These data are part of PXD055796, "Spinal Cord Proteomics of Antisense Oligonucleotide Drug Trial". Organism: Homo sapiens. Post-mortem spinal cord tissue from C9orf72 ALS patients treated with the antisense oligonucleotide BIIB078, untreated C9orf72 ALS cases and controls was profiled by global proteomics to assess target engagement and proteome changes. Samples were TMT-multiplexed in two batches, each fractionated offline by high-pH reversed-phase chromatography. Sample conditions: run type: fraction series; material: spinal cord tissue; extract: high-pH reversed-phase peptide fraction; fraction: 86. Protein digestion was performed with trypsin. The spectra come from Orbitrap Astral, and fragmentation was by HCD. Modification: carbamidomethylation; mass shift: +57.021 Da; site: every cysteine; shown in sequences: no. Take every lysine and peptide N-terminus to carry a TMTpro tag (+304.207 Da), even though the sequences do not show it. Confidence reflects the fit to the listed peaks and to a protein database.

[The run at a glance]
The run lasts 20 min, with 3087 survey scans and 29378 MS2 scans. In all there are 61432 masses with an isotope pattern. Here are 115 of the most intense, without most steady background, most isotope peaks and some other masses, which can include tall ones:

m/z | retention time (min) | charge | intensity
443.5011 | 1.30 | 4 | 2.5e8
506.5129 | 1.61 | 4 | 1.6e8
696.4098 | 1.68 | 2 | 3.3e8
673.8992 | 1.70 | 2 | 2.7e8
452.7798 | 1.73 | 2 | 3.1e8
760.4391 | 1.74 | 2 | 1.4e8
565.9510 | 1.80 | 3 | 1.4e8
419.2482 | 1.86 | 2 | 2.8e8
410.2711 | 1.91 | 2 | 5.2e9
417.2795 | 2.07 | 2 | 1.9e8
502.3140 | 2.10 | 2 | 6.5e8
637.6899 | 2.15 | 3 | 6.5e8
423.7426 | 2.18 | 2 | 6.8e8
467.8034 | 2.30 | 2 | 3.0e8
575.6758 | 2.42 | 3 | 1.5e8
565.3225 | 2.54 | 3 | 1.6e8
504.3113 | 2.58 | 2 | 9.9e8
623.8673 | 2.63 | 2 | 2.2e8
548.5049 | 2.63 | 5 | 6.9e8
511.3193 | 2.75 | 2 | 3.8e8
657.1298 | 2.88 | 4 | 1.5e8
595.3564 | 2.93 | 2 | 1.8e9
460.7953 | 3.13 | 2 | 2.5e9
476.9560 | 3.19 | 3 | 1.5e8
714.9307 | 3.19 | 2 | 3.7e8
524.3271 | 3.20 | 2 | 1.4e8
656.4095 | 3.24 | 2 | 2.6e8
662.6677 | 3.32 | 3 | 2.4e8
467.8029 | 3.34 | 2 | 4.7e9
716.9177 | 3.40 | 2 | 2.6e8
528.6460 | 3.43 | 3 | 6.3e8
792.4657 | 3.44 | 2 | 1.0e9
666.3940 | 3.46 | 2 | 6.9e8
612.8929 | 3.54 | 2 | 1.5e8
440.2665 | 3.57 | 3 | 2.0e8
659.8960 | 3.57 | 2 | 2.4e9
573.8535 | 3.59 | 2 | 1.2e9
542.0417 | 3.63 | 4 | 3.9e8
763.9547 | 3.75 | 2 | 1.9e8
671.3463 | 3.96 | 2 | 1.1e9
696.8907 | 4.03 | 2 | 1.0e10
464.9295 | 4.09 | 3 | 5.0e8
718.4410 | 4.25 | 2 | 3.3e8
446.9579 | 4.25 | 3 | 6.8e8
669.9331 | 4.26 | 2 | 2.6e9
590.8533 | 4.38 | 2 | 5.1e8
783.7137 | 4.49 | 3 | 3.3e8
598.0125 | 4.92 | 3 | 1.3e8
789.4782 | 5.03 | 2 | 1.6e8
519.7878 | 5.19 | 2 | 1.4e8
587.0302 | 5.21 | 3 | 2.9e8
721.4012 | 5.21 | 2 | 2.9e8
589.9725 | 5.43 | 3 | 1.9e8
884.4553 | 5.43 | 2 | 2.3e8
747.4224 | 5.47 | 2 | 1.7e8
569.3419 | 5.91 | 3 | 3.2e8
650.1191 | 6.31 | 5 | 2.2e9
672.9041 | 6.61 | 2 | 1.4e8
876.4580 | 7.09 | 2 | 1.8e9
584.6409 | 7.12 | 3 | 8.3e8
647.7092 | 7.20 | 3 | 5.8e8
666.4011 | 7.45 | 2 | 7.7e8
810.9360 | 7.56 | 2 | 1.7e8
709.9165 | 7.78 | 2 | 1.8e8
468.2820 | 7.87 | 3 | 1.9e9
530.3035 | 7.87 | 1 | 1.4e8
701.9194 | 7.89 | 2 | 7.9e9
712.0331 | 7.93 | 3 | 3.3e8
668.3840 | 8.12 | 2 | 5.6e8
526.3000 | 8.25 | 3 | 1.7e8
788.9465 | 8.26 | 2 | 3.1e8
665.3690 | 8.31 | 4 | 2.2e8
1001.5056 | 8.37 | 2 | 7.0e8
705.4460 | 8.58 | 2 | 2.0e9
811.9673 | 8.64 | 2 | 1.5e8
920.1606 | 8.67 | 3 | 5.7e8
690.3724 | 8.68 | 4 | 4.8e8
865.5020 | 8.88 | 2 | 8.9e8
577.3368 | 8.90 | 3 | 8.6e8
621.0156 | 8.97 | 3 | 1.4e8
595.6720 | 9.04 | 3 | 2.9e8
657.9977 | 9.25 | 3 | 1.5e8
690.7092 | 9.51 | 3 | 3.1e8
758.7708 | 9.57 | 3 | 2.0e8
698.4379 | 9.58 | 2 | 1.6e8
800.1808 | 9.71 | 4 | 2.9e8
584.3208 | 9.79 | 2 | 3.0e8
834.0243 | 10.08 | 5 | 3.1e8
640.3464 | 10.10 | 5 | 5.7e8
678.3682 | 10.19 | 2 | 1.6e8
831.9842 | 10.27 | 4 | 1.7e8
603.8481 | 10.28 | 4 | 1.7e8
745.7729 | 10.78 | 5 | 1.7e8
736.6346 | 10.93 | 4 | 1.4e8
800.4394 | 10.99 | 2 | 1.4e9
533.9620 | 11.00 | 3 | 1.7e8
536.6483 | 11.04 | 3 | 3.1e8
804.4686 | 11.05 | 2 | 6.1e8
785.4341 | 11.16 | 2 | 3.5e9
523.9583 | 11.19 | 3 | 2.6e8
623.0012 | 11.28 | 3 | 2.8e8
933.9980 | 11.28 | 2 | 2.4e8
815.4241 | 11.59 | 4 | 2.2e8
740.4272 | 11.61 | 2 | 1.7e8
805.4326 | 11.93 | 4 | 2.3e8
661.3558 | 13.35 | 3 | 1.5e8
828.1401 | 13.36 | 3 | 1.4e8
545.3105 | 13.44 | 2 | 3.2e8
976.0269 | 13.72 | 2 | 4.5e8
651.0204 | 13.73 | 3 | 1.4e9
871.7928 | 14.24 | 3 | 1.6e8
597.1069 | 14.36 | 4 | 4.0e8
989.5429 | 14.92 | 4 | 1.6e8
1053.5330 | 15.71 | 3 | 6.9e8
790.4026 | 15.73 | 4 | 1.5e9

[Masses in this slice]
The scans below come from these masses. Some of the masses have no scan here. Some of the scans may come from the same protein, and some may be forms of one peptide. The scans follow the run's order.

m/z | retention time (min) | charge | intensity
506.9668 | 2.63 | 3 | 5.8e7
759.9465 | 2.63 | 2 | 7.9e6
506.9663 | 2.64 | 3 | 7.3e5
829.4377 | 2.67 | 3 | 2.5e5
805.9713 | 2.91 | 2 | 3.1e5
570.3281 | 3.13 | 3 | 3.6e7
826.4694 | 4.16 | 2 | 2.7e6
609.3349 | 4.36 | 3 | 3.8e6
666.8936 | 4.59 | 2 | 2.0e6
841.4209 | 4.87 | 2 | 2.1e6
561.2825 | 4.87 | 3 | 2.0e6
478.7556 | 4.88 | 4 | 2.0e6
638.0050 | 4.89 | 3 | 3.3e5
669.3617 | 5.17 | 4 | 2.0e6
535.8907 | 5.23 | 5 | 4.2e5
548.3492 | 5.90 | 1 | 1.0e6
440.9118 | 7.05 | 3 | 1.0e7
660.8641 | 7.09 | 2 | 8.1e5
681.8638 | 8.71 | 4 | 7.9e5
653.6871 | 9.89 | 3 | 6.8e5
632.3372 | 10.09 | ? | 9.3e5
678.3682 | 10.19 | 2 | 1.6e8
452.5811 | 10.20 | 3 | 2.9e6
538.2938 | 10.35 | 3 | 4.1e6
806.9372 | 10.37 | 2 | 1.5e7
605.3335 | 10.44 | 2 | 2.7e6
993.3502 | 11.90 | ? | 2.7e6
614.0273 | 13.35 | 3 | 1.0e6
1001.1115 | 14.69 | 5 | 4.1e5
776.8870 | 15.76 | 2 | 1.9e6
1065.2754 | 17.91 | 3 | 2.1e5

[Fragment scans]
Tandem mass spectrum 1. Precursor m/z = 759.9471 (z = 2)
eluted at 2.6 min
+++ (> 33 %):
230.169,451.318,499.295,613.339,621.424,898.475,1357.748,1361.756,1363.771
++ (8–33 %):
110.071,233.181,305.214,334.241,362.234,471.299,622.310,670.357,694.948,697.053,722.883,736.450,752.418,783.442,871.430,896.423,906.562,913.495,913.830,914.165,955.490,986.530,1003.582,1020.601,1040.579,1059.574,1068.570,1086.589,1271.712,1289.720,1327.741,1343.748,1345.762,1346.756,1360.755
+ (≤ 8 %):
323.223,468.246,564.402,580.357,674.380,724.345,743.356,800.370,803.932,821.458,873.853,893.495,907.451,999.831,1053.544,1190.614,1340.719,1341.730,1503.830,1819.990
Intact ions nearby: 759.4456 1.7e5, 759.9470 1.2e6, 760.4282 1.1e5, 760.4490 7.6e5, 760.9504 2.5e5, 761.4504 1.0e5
Marked peaks:
451.318  y1 +K
564.402  y2 +L
621.424  y3 +G
736.450  y4 +D
906.562  y6 +GL
1020.601  y7 +N
362.234  b1 +G
499.295  b2 +H
613.339  b3 +N
670.357  b4 +G
783.442  b5 +L
898.475  b6 +D
955.490  b7 +G
1068.570  b8 +L
1003.582  y7-NH3
334.241  a1
471.299  a2
1040.579  a8
110.071  imm. H
305.214  intact tag
Proposed peptide: GHNGLDGLK
Assignment confidence: 99%
From: Collagen alpha-2(I) chain (COL1A2, P08123)

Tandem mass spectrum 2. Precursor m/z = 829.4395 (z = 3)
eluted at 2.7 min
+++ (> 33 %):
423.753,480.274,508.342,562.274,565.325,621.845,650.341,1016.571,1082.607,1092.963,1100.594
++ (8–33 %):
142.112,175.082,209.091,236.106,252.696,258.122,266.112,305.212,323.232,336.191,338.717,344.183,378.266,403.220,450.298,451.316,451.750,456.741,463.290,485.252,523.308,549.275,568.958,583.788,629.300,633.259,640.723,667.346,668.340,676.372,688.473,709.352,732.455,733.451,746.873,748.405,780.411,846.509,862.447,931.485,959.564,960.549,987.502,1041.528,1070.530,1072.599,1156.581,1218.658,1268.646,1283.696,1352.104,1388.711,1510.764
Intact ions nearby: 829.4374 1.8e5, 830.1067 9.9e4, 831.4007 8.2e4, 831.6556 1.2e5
Marked peaks:
451.316  y1 +K
508.342  y2 +G
338.717  y4²⁺ +PA
733.451  y5 +G
846.509  y6 +P[Oxidation]
423.753  y6²⁺
959.564  y7 +P[Oxidation]
480.274  y7²⁺
1016.571  y8 +G
621.845  y10²⁺ +P[Oxidation]P[Oxidation]
650.341  y11²⁺ +G
463.290  b2 +TG
987.502  b8
1100.594  b9 +I
862.447  y16-NH3²⁺
378.266  a1
1072.599  a9
305.212  intact tag
Proposed peptide: TGP[Oxidation]P[Oxidation]GPSGISGP[Oxidation]P[Oxidation]GP[Oxidation]P[Oxidation]GPAGK
Assignment confidence: 35%
Other possibilities: TGPP[Oxidation]GP[Oxidation]SGISGP[Oxidation]P[Oxidation]GP[Oxidation]P[Oxidation]GPAGK (35%); something unlisted (30%)
These differ only in where the modification sits.
From: Collagen alpha-2(I) chain (COL1A2, P08123), if the peptide is right

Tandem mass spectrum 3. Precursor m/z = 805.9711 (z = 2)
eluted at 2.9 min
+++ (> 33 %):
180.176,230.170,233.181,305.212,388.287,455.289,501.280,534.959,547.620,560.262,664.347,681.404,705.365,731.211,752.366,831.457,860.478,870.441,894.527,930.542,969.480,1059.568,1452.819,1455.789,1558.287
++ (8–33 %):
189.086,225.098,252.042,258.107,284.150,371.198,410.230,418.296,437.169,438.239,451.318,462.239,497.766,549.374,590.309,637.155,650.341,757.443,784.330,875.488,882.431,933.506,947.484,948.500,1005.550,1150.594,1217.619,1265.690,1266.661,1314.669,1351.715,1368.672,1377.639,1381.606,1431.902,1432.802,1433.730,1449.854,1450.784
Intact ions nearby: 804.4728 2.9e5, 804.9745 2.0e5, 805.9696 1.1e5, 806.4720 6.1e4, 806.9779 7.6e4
Marked peaks:
451.318  y1 +K
681.404  y3 +ET
894.527  y5 +NV
418.296  b1 +L
831.457  b5
1059.568  b7 +VE
1005.550  y6-NH3
305.212  intact tag
Proposed peptide: LGNQNVETK
Assignment confidence: 99%
From: m-AAA protease-interacting protein 1, mitochondrial (MAIP1, Q8WWC4)

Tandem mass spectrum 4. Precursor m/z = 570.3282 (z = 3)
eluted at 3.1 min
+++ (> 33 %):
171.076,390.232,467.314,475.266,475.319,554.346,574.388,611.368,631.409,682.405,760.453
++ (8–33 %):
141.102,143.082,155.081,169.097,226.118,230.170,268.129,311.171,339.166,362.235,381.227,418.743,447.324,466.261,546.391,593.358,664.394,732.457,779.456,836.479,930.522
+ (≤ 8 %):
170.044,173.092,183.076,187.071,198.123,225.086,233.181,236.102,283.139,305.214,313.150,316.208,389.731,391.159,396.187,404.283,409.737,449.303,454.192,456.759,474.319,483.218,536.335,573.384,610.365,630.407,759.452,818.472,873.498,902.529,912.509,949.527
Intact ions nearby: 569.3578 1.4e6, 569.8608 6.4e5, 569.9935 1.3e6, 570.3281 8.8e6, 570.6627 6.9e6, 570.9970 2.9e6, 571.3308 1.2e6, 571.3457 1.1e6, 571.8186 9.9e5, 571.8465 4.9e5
Marked peaks: -
Proposed peptide: no peptide assigned

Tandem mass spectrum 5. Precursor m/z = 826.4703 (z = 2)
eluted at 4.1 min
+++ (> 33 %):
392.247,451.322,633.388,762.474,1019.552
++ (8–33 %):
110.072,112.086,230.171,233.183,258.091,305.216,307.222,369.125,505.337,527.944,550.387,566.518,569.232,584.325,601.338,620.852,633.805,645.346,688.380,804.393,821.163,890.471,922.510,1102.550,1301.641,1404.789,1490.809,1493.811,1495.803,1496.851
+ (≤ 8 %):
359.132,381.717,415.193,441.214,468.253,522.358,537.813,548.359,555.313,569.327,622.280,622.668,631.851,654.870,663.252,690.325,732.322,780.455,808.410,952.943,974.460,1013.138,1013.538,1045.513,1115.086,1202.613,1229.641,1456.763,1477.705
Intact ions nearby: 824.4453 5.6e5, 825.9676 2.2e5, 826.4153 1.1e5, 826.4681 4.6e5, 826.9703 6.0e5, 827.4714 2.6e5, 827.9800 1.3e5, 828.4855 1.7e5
Marked peaks:
451.322  y1 +K
550.387  y2 +V
762.474  y4 +PD
922.510  y5 +C
1019.552  y6 +P
392.247  b1 +S
505.337  b2 +I
633.388  b3 +Q
890.471  b5 +PC
1102.550  b7 +PD
258.091  internal PC
305.216  intact tag
Proposed peptide: SIQPCPDVK
Assignment confidence: 99%
From: Transitional endoplasmic reticulum ATPase (VCP, P55072)

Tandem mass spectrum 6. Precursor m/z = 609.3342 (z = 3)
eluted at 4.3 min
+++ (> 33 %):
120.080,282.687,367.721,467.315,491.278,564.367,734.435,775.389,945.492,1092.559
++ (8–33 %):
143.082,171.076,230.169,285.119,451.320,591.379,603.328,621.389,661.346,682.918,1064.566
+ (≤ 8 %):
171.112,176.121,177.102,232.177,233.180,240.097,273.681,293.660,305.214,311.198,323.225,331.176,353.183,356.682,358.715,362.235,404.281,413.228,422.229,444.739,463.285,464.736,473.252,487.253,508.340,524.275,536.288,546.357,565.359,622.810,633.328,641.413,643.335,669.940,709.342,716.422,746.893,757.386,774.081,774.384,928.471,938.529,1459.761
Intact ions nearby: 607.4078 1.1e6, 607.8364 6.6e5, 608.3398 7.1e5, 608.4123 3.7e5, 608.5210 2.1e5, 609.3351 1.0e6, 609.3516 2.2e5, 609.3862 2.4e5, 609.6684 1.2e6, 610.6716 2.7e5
Marked peaks:
451.320  y1 +K
564.367  y2 +P[Oxidation]
282.687  y2²⁺
621.389  y3 +G
311.198  y3²⁺
734.435  y4 +P[Oxidation]
367.721  y4²⁺
938.529  y6 +GF
362.235  b1 +G
491.278  b2 +E
661.346  b4 +P[Oxidation]G
775.389  b5 +N
945.492  b7 +IG
1092.559  b8 +F
546.357  y2-H2O
716.422  y4-H2O
643.335  b4-H2O
757.386  b5-H2O
928.471  b7-NH3
463.285  a2
1064.566  a8
603.328  precursor-H2O³⁺
143.082  internal P[Oxidation]G-CO
171.076  internal P[Oxidation]G
171.112  internal IG
285.119  internal P[Oxidation]GN
120.080  imm. F
305.214  intact tag
Proposed peptide: GEP[Oxidation]GNIGFP[Oxidation]GP[Oxidation]K
Assignment confidence: 75%
Other possibilities: something unlisted (25%)
From: Collagen alpha-2(I) chain (COL1A2, P08123), if the peptide is right

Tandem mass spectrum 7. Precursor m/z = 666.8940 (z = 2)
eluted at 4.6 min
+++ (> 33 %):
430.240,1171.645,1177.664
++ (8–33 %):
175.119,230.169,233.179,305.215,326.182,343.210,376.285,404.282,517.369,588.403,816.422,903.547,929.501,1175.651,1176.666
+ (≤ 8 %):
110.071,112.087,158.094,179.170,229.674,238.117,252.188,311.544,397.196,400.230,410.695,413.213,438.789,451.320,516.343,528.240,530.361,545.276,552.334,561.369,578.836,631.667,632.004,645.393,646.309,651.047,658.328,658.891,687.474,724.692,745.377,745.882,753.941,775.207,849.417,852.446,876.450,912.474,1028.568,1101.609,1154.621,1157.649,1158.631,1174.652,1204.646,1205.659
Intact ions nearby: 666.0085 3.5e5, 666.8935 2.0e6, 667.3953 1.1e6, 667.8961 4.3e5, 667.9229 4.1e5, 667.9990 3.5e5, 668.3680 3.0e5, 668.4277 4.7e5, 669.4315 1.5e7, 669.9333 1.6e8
Marked peaks:
175.119  y1 +R
343.210  y3 +PA
430.240  y4 +S
545.276  y5 +D
646.309  y6 +T
745.377  y7 +V
816.422  y8 +A
929.501  y9 +L
404.282  b1 +V
517.369  b2 +L
588.403  b3 +A
687.474  b4 +V
903.547  b6 +TD
158.094  y1-NH3
326.182  y3-NH3
413.213  y4-NH3
528.240  y5-NH3
912.474  y9-NH3
376.285  a1
112.087  imm. R-NH3
305.215  intact tag
Proposed peptide: VLAVTDSPAR
Assignment confidence: 99%
From: Solute carrier organic anion transporter family member 2B1 (SLCO2B1, O94956)

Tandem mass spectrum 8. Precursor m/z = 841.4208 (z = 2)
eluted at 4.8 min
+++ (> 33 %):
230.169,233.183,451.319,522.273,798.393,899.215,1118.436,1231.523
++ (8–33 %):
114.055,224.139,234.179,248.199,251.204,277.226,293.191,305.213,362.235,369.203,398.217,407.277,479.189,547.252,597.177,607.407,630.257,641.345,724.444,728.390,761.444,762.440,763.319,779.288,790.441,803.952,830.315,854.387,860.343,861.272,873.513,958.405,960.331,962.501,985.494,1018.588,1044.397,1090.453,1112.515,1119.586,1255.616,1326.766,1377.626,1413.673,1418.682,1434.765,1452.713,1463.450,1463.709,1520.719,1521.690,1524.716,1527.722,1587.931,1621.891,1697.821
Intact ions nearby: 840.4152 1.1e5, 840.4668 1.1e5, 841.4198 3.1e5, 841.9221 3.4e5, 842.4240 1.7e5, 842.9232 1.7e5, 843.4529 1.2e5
Marked peaks:
451.319  y1 +K
724.444  y3 +CI
362.235  b1 +G
522.273  b2 +C
958.405  b5 +FEC
1118.436  b6 +C
1231.523  b7 +I
641.345  a3
597.177  internal CFEC
305.213  intact tag
Proposed peptide: GCFECCIK
Assignment confidence: 98%
From: Neuronal membrane glycoprotein M6-a (GPM6A, P51674) (or a close relative)

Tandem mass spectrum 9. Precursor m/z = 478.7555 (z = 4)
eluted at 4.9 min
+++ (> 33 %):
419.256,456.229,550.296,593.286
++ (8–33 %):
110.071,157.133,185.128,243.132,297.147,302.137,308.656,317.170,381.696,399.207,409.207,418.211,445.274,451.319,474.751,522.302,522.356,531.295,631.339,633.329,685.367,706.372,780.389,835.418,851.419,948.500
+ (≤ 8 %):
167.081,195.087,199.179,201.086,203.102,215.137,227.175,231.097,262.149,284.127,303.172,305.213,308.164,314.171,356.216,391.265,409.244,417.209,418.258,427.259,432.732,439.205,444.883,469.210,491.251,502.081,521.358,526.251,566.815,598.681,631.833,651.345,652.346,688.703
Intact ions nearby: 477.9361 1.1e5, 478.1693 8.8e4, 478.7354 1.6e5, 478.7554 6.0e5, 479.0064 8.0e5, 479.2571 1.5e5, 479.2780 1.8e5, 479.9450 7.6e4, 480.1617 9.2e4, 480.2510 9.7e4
Marked peaks:
262.149  y2 +SR
399.207  y3 +H
456.229  y4 +G
593.286  y5 +H
297.147  y5²⁺
706.372  y6 +L
835.418  y7 +E
418.211  y7²⁺
948.500  y8 +L
474.751  y8²⁺
531.295  y9²⁺ +L
566.815  y10²⁺ +A
631.339  y11²⁺ +E
419.256  b1 +N
550.296  b2 +M
651.345  b3 +T
780.389  b4 +E
851.419  b5 +A
439.205  y4-NH3
409.207  y7-H2O²⁺
633.329  b3-H2O
391.265  a1
522.302  a2
157.133  internal AL-CO
185.128  internal AL
195.087  internal HG
199.179  internal LL-CO
201.086  internal EA
203.102  internal TE-CO
215.137  internal LE-CO
227.175  internal LL
231.097  internal TE
243.132  internal LE
314.171  internal EAL
356.216  internal LLE
110.071  imm. H
305.213  intact tag
Proposed peptide: NMTEALLELHGHSR
Assignment confidence: 99%
From: Coronin-2B (CORO2B, Q9UQ03)

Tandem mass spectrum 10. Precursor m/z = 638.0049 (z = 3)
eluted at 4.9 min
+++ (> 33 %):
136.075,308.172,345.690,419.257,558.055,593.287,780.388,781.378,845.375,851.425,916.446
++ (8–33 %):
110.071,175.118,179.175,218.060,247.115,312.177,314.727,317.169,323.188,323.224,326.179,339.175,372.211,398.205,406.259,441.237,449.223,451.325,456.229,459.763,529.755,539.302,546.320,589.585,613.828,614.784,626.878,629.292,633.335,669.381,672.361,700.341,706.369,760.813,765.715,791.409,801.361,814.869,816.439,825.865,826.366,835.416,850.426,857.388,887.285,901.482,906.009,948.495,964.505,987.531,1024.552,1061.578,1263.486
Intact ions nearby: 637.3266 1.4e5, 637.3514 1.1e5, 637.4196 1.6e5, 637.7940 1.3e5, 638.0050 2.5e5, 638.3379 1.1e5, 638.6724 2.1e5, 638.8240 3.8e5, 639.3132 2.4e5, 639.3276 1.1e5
The same neutral mass as scan 9, in a different charge state and at about the same time. Recurring here: that scan's b1, b4, b5, y4, y5, y6, y7 and y8.
Marked peaks:
175.118  y1 +R
456.229  y4 +GHS
593.287  y5 +H
706.369  y6 +L
835.416  y7 +E
948.495  y8 +L
1061.578  y9 +L
419.257  b1 +N
780.388  b4 +MTE
851.425  b5 +A
964.505  b6 +L
633.335  b3-H2O
308.172  internal LHG
110.071  imm. H
Proposed peptide: NMTEALLELHGHSR
Assignment confidence: 99%
From: Coronin-2B (CORO2B, Q9UQ03)

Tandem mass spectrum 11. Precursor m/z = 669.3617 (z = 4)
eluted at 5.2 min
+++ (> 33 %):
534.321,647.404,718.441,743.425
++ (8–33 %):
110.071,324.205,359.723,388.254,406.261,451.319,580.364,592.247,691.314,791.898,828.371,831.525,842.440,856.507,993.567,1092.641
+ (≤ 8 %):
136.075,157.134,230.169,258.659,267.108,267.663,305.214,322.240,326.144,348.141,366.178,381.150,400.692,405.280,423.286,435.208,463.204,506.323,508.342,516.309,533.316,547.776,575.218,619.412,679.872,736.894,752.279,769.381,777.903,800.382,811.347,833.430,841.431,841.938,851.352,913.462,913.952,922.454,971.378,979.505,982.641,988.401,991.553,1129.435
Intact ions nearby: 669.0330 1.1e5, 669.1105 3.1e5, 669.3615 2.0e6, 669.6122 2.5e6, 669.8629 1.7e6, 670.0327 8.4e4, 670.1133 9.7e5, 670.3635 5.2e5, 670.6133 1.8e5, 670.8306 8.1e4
Marked peaks:
451.319  y1 +K
580.364  y2 +E
743.425  y3 +Y
856.507  y4 +I
993.567  y5 +H
1092.641  y6 +V
679.872  y8²⁺ +HE
736.894  y9²⁺ +N
842.440  y11²⁺ +PN
922.454  y12²⁺ +C
406.261  b1 +T
534.321  b2 +Q
647.404  b3 +I
718.441  b4 +A
831.525  b5 +I
991.553  b6 +C
791.898  b11²⁺
841.431  b12²⁺ +V
833.430  y11-H2O²⁺
913.952  y12-NH3²⁺
516.309  b2-H2O
506.323  a2
619.412  a3
267.108  internal HE
326.144  internal PNN
366.178  internal HEV
381.150  internal NHE
463.204  internal PNNH
592.247  internal PNNHE
691.314  internal PNNHEV
110.071  imm. H
136.075  imm. Y
305.214  intact tag
841.938  b12²⁺ isotope
Proposed peptide: TQIAICPNNHEVHIYEK
Assignment confidence: 99%
From: Actin-related protein 2/3 complex subunit 1B (ARPC1B, O15143)

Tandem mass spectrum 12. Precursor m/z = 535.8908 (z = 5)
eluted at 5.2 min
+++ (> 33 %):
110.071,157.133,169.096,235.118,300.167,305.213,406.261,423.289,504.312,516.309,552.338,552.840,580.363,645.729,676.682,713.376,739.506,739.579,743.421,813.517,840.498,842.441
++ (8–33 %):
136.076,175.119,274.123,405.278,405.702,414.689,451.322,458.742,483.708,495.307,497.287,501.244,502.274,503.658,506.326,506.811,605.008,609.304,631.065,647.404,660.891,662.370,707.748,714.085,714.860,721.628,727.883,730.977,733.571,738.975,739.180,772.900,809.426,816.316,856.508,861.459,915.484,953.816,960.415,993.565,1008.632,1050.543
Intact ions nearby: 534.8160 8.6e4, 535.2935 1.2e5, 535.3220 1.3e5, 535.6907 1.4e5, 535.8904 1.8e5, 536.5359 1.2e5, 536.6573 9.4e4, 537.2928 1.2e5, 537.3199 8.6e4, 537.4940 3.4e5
Marked peaks:
451.322  y1 +K
580.363  y2 +E
743.421  y3 +Y
856.508  y4 +I
993.565  y5 +H
497.287  y5²⁺
842.441  y11²⁺
676.682  y14³⁺ +AIC
406.261  b1 +T
647.404  b3 +QI
727.883  y9-H2O²⁺
516.309  b2-H2O
813.517  b5-H2O
506.326  a2
110.071  imm. H
136.076  imm. Y
305.213  intact tag
Proposed peptide: TQIAICPNNHEVHIYEK selected as M+1
Assignment confidence: 99%
From: Actin-related protein 2/3 complex subunit 1B (ARPC1B, O15143)

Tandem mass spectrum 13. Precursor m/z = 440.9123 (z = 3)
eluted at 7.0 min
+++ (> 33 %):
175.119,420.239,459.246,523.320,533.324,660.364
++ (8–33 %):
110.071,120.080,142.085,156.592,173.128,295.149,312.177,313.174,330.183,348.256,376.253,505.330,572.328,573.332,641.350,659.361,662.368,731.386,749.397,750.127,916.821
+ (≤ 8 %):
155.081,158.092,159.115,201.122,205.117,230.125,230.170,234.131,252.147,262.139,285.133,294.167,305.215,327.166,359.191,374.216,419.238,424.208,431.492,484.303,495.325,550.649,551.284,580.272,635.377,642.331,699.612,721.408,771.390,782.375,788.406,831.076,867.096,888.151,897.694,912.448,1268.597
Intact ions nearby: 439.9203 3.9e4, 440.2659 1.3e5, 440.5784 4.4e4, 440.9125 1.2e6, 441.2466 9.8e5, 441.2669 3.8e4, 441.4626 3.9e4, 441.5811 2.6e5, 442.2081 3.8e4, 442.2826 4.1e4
Marked peaks:
175.119  y1 +R
312.177  y2 +H
156.592  y2²⁺
459.246  y3 +F
230.125  y3²⁺
572.328  y4 +L
659.361  y5 +S
330.183  y5²⁺
788.406  y6 +E
420.239  b1 +D
533.324  b2 +L
662.368  b3 +E
749.397  b4 +S
158.092  y1-NH3
294.167  y2-H2O
295.149  y2-NH3
641.350  y5-H2O
642.331  y5-NH3
731.386  b4-H2O
505.330  a2
173.128  internal SL-CO
201.122  internal SL
285.133  internal FH
110.071  imm. H
120.080  imm. F
305.215  intact tag
Proposed peptide: DLESLFHR
Assignment confidence: 99%
From: Lamin-B2 (LMNB2, Q03252)

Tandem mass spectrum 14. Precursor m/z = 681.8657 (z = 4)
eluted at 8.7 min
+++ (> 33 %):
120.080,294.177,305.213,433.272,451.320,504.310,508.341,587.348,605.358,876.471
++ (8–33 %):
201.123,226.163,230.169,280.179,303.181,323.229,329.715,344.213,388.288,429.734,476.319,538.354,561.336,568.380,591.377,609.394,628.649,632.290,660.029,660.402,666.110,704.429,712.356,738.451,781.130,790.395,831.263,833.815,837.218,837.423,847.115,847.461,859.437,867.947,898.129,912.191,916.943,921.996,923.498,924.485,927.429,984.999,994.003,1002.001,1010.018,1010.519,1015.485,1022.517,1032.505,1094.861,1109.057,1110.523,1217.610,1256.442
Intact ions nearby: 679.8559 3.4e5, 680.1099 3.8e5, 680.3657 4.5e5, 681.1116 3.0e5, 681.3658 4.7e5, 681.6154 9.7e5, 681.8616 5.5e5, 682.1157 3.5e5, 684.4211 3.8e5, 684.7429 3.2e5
Marked peaks:
451.320  y1 +K
226.163  y1²⁺
508.341  y2 +G
433.272  b2 +GA
587.348  b4 +PG
305.213  intact tag
Proposed peptide: GAPGPDGNNGAQGPPGPQGVQGGK selected as M+2
Assignment confidence: 20%
Other possibilities: GAPGPDGNN[Deamidated]GAQGPPGPQGVQGGK selected as M+1 (5%); something unlisted (75%)
The 1 Da shift has two readings: isotope or deamidation.
From: Collagen alpha-2(I) chain (COL1A2, P08123), if the peptide is right

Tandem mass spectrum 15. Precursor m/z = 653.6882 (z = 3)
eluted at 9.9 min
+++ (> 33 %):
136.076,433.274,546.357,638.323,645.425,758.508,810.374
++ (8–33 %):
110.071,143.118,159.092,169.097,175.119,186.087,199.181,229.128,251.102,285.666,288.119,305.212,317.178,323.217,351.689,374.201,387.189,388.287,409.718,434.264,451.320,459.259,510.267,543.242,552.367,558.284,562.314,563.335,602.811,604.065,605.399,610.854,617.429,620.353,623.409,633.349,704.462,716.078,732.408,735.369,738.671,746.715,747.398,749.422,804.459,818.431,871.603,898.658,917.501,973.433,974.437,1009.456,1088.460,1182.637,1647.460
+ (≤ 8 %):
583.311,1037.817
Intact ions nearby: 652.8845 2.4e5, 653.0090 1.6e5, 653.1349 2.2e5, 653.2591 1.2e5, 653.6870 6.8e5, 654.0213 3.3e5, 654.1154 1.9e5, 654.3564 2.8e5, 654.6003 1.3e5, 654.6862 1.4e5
Marked peaks:
175.119  y1 +R
510.267  y4 +YTA
638.323  y5 +Q
810.374  y7 +GD
973.433  y8 +Y
1088.460  y9 +D
433.274  b1 +Q
546.357  b2 +L
645.425  b3 +V
758.508  b4 +L
871.603  b5 +I
229.128  y2-NH3
617.429  a3
136.076  imm. Y
305.212  intact tag
974.437  y8 isotope
Proposed peptide: QLVLIDYGDQYTAR
Assignment confidence: 99%
From: Nucleoside diphosphate kinase homolog 7 (NME7, Q9Y5B8)

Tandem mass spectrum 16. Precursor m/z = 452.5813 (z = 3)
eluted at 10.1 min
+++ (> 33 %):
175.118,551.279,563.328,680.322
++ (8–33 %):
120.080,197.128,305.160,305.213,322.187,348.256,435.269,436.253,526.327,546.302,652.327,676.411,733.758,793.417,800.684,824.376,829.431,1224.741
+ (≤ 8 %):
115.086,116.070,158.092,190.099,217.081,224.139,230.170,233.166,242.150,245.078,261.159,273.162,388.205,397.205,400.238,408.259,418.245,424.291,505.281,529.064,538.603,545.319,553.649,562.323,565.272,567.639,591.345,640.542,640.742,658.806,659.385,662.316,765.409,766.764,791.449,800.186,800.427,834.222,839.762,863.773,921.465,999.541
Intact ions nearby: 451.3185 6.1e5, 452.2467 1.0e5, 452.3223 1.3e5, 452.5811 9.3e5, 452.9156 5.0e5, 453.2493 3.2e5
Marked peaks:
175.118  y1 +R
322.187  y2 +F
435.269  y3 +L
563.328  y4 +Q
676.411  y5 +L
436.253  b1 +M
551.279  b2 +D
680.322  b3 +E
921.465  b5 +LQ
158.092  y1-NH3
305.160  y2-NH3
418.245  y3-NH3
545.319  y4-H2O
546.302  y4-NH3
659.385  y5-NH3
662.316  b3-H2O
408.259  a1
652.327  a3
233.166  internal LF-CO
242.150  internal LQ
261.159  internal LF
120.080  imm. F
305.213  intact tag
Proposed peptide: MDELQLFR
Assignment confidence: 99%
From: Transitional endoplasmic reticulum ATPase (VCP, P55072)

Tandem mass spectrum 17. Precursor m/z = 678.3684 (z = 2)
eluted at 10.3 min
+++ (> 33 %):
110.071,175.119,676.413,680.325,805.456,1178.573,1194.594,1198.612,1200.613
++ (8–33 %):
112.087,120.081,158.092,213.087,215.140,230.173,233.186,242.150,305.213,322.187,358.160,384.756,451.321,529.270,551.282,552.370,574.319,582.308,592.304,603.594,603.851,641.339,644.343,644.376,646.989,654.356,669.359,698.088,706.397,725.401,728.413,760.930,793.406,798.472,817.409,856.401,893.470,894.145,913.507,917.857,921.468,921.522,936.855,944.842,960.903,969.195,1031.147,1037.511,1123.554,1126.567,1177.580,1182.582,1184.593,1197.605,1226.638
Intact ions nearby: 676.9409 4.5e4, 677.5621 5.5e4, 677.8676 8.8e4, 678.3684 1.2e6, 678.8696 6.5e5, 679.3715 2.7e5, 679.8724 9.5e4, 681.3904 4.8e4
The same neutral mass as scan 16, in a different charge state and at about the same time. Recurring here: scan 16's b2, b3, b5, y1, y2 and y5.
Marked peaks:
175.119  y1 +R
322.187  y2 +F
676.413  y5 +LQL
805.456  y6 +E
551.282  b2 +MD
680.325  b3 +E
793.406  b4 +L
921.468  b5 +Q
158.092  y1-NH3
893.470  a5
669.359  precursor-H2O²⁺
358.160  internal DEL
112.087  imm. R-NH3
120.081  imm. F
305.213  intact tag
Proposed peptide: MDELQLFR
Assignment confidence: 99%
From: Transitional endoplasmic reticulum ATPase (VCP, P55072)

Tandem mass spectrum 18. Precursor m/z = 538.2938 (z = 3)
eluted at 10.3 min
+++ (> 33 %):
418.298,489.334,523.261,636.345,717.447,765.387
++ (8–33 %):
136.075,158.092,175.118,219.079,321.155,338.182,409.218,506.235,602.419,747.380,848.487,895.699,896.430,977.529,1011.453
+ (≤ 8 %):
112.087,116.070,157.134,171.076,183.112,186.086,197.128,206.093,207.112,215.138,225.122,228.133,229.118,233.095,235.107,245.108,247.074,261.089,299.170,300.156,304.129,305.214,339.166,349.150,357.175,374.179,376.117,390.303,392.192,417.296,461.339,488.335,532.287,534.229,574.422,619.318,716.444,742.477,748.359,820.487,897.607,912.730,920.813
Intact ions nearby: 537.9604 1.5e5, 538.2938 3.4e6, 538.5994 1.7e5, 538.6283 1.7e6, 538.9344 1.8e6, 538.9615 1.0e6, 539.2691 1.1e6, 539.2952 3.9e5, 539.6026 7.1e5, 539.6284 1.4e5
Marked peaks:
175.118  y1 +R
338.182  y2 +Y
409.218  y3 +A
523.261  y4 +N
636.345  y5 +I
765.387  y6 +E
896.430  y7 +M
1011.453  y8 +D
506.235  y8²⁺
418.298  b1 +L
489.334  b2 +A
602.419  b3 +L
717.447  b4 +D
848.487  b5 +M
977.529  b6 +E
158.092  y1-NH3
321.155  y2-NH3
392.192  y3-NH3
619.318  y5-NH3
747.380  y6-H2O
748.359  y6-NH3
390.303  a1
461.339  a2
574.422  a3
820.487  a5
532.287  precursor-H2O³⁺
186.086  internal NA
207.112  internal AY-CO
219.079  internal DM-CO
228.133  internal IN
229.118  internal LD
233.095  internal ME-CO
235.107  internal AY
247.074  internal DM
261.089  internal ME
299.170  internal INA
300.156  internal ALD
339.166  internal EIN-H2O
349.150  internal NAY
357.175  internal EIN
376.117  internal DME
112.087  imm. R-NH3
136.075  imm. Y
305.214  intact tag
Proposed peptide: LALDMEINAYR
Assignment confidence: 99%
From: Lamin-B2 (LMNB2, Q03252)

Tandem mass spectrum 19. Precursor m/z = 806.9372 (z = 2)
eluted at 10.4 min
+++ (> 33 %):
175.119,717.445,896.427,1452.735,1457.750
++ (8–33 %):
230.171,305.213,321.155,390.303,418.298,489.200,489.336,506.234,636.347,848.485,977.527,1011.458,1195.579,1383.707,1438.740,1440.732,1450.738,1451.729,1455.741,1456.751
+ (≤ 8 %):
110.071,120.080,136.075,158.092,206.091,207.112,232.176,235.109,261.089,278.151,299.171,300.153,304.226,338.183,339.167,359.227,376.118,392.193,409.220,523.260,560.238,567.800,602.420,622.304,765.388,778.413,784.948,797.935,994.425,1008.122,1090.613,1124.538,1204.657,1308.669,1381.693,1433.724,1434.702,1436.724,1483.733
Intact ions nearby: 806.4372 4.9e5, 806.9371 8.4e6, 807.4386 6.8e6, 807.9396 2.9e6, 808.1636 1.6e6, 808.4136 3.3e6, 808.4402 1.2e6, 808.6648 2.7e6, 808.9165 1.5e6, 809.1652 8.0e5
Same neutral mass as scan 18, in a different charge state and at about the same time. Shared peaks include scan 18's y2, y3, y4, y5, y6, y7, y8 and y8²⁺.
Marked peaks:
175.119  y1 +R
338.183  y2 +Y
409.220  y3 +A
523.260  y4 +N
636.347  y5 +I
765.388  y6 +E
896.427  y7 +M
1011.458  y8 +D
506.234  y8²⁺
1124.538  y9 +L
1195.579  y10 +A
418.298  b1 +L
489.336  b2 +A
602.420  b3 +L
717.445  b4 +D
848.485  b5 +M
977.527  b6 +E
1090.613  b7 +I
1204.657  b8 +N
1438.740  b10 +AY
158.092  y1-NH3
321.155  y2-NH3
392.193  y3-NH3
994.425  y8-NH3
390.303  a1
797.935  precursor-H2O²⁺
207.112  internal AY-CO
235.109  internal AY
261.089  internal ME
299.171  internal INA
300.153  internal ALD
376.118  internal DME
489.200  internal LDME
136.075  imm. Y
305.213  intact tag
Proposed peptide: LALDMEINAYR
Assignment confidence: 99%
From: Lamin-B2 (LMNB2, Q03252)

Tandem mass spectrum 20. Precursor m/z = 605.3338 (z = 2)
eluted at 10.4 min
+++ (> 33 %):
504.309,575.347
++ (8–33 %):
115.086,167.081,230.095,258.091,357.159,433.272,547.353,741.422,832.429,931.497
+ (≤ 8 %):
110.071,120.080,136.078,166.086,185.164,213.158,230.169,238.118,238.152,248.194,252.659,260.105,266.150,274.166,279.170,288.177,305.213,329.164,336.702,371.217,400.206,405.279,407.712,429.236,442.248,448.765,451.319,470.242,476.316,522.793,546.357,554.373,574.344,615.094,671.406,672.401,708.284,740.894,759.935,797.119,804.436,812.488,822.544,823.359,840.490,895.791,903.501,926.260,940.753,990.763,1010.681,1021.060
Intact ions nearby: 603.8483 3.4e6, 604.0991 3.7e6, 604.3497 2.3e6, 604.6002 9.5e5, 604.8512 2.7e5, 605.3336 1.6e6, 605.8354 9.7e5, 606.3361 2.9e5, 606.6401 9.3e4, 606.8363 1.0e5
Marked peaks:
166.086  y1 +F
279.170  y2 +L
433.272  b1 +Q
504.309  b2 +A
575.347  b3 +A
672.401  b4 +P
832.429  b5 +C
931.497  b6 +V
405.279  a1
476.316  a2
547.353  a3
804.436  a5
903.501  a6
185.164  internal VL-CO
213.158  internal VL
230.095  internal PC-CO
258.091  internal PC
260.105  internal CV
357.159  internal PCV
470.242  internal PCVL
120.080  imm. F
305.213  intact tag
Proposed peptide: QAAPCVLF
Assignment confidence: 99%
From: Transitional endoplasmic reticulum ATPase (VCP, P55072)

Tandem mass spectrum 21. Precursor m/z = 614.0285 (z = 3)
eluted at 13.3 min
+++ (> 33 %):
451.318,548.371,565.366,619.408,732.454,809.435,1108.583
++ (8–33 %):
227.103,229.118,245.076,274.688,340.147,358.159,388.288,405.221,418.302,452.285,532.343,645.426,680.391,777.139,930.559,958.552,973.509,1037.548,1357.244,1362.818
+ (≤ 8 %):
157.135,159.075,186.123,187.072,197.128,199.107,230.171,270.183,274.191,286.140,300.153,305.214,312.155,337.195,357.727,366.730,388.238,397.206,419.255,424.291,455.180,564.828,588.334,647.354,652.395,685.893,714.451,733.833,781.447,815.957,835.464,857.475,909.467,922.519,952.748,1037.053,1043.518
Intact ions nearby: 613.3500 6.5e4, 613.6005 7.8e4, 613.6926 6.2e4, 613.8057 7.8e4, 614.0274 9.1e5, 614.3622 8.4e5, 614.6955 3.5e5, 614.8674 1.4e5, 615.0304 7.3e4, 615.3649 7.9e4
Marked peaks:
451.318  y1 +K
548.371  y2 +P
274.688  y2²⁺
619.408  y3 +A
452.285  b1 +F
565.366  b2 +I
680.391  b3 +D
809.435  b4 +E
922.519  b5 +L
1037.548  b6 +D
1108.583  b7 +A
685.893  y10-H2O²⁺
424.291  a1
652.395  a3
159.075  internal DA-CO
187.072  internal DA
229.118  internal ID
245.076  internal DE
300.153  internal LDA
340.147  internal IDE-H2O
358.159  internal IDE
305.214  intact tag
Proposed peptide: FIDELDAIAPK
Assignment confidence: 99%
From: Transitional endoplasmic reticulum ATPase (VCP, P55072)

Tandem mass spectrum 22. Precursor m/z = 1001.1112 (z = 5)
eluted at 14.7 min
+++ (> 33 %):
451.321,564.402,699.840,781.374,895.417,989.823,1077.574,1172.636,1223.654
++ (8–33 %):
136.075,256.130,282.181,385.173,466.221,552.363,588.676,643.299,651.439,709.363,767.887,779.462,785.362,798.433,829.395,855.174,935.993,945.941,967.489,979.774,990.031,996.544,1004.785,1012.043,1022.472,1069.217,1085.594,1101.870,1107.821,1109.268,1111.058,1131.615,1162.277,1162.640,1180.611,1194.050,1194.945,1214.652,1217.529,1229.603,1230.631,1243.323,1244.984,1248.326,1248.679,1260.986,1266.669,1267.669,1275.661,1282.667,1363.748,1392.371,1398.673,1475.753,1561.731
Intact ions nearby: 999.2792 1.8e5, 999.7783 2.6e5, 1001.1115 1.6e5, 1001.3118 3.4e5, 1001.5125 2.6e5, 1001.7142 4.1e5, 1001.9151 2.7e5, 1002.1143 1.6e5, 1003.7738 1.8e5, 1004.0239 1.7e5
Marked peaks:
451.321  y1 +K
564.402  y2 +L
651.439  y3 +S
1172.636  y18²⁺
1363.748  y22²⁺
643.299  b8²⁺
1398.673  b9 +I
699.840  b9²⁺
1561.731  b10 +Y
781.374  b10²⁺
895.417  b12²⁺ +PM
945.941  b13²⁺ +T
1214.652  y19-NH3²⁺
256.130  internal TPG
282.181  internal PAL
385.173  internal PGTE
136.075  imm. Y
Proposed peptide: RSDSYQEDIYPMTPGTEPALTPDEWLGGINRDPVLMSLK selected as M+1
Assignment confidence: 90%
From: Coronin-2B (CORO2B, Q9UQ03)

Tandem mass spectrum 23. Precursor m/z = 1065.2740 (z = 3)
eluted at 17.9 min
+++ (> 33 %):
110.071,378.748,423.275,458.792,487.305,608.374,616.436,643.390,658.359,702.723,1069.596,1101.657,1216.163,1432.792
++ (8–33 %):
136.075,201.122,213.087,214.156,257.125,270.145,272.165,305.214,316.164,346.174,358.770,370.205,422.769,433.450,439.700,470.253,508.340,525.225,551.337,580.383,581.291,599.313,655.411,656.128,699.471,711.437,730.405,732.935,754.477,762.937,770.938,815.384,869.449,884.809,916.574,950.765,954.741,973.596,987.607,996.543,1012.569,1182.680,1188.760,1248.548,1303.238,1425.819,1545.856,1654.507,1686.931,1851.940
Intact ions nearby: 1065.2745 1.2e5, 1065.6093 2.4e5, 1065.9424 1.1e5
Marked peaks:
508.340  y2 +GK
655.411  y3 +F
754.477  y4 +V
1012.569  y7 +NGS
1069.596  y8 +G
1182.680  y9 +I
1432.792  y11 +YS
1545.856  y12 +L
616.436  b3 +VLV
916.574  b7
973.596  b8 +G
1101.657  b9 +Q
699.471  b4-H2O
257.125  internal AGQ
370.205  internal AGQI
136.075  imm. Y
305.214  intact tag
Proposed peptide: VLVTGAAGQIAYSLLYSIGNGSVFGK
Assignment confidence: 90%
From: Malate dehydrogenase, cytoplasmic (MDH1, P40925)

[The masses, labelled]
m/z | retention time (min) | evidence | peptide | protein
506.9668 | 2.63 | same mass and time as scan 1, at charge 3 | GHNGLDGLK | COL1A2
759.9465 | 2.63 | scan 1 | GHNGLDGLK | COL1A2
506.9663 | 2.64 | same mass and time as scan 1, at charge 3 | GHNGLDGLK | COL1A2
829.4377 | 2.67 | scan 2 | TGP[Oxidation]P[Oxidation]GPSGISGP[Oxidation]P[Oxidation]GP[Oxidation]P[Oxidation]GPAGK (only a guess) | COL1A2, if the peptide is right
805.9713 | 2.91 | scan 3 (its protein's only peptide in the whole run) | LGNQNVETK | MAIP1 (rests on one peptide)
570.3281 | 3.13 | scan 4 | unassigned | -
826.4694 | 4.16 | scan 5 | SIQPCPDVK | VCP
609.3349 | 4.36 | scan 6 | GEP[Oxidation]GNIGFP[Oxidation]GP[Oxidation]K (uncertain) | COL1A2, if the peptide is right
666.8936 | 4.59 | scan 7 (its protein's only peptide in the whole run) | VLAVTDSPAR | SLCO2B1 (rests on one peptide)
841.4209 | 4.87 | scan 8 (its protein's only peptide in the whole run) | GCFECCIK | GPM6A (or a close relative) (rests on one peptide)
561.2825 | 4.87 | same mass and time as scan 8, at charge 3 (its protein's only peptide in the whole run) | GCFECCIK | GPM6A (or a close relative) (rests on one peptide)
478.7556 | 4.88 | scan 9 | NMTEALLELHGHSR | CORO2B
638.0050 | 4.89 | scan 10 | NMTEALLELHGHSR | CORO2B
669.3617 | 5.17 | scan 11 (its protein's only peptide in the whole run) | TQIAICPNNHEVHIYEK | ARPC1B (rests on one peptide)
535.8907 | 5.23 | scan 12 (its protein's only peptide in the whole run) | TQIAICPNNHEVHIYEK selected as M+1 | ARPC1B (rests on one peptide)
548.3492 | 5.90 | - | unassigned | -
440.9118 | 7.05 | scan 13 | DLESLFHR | LMNB2
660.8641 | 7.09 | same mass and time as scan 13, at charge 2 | DLESLFHR | LMNB2
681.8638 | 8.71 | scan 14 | GAPGPDGNNGAQGPPGPQGVQGGK selected as M+2 (only a guess) | COL1A2, if the peptide is right
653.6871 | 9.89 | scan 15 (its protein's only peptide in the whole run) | QLVLIDYGDQYTAR | NME7 (rests on one peptide)
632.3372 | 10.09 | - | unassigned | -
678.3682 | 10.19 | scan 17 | MDELQLFR | VCP
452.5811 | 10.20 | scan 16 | MDELQLFR | VCP
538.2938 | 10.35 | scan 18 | LALDMEINAYR | LMNB2
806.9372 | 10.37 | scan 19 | LALDMEINAYR | LMNB2
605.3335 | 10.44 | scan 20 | QAAPCVLF | VCP
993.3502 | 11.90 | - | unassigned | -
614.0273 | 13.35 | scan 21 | FIDELDAIAPK | VCP
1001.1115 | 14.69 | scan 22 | RSDSYQEDIYPMTPGTEPALTPDEWLGGINRDPVLMSLK selected as M+1 | CORO2B
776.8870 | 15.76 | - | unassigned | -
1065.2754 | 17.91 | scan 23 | VLVTGAAGQIAYSLLYSIGNGSVFGK | MDH1

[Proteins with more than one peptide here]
- Scans 5, 16, 17, 20 and 21: 4 peptides of Transitional endoplasmic reticulum ATPase (VCP, P55072). These scans cover residues 46-53, 101-109, 302-312 and 568-575 of its 806 residues.
- Scans 9, 10 and 22: 2 peptides of Coronin-2B (CORO2B, Q9UQ03). These scans cover residues 125-138 and 360-398 of its 480 residues.
- Scans 13, 18 and 19: 2 peptides of Lamin-B2 (LMNB2, Q03252). These scans cover residues 151-158 and 382-392 of its 620 residues.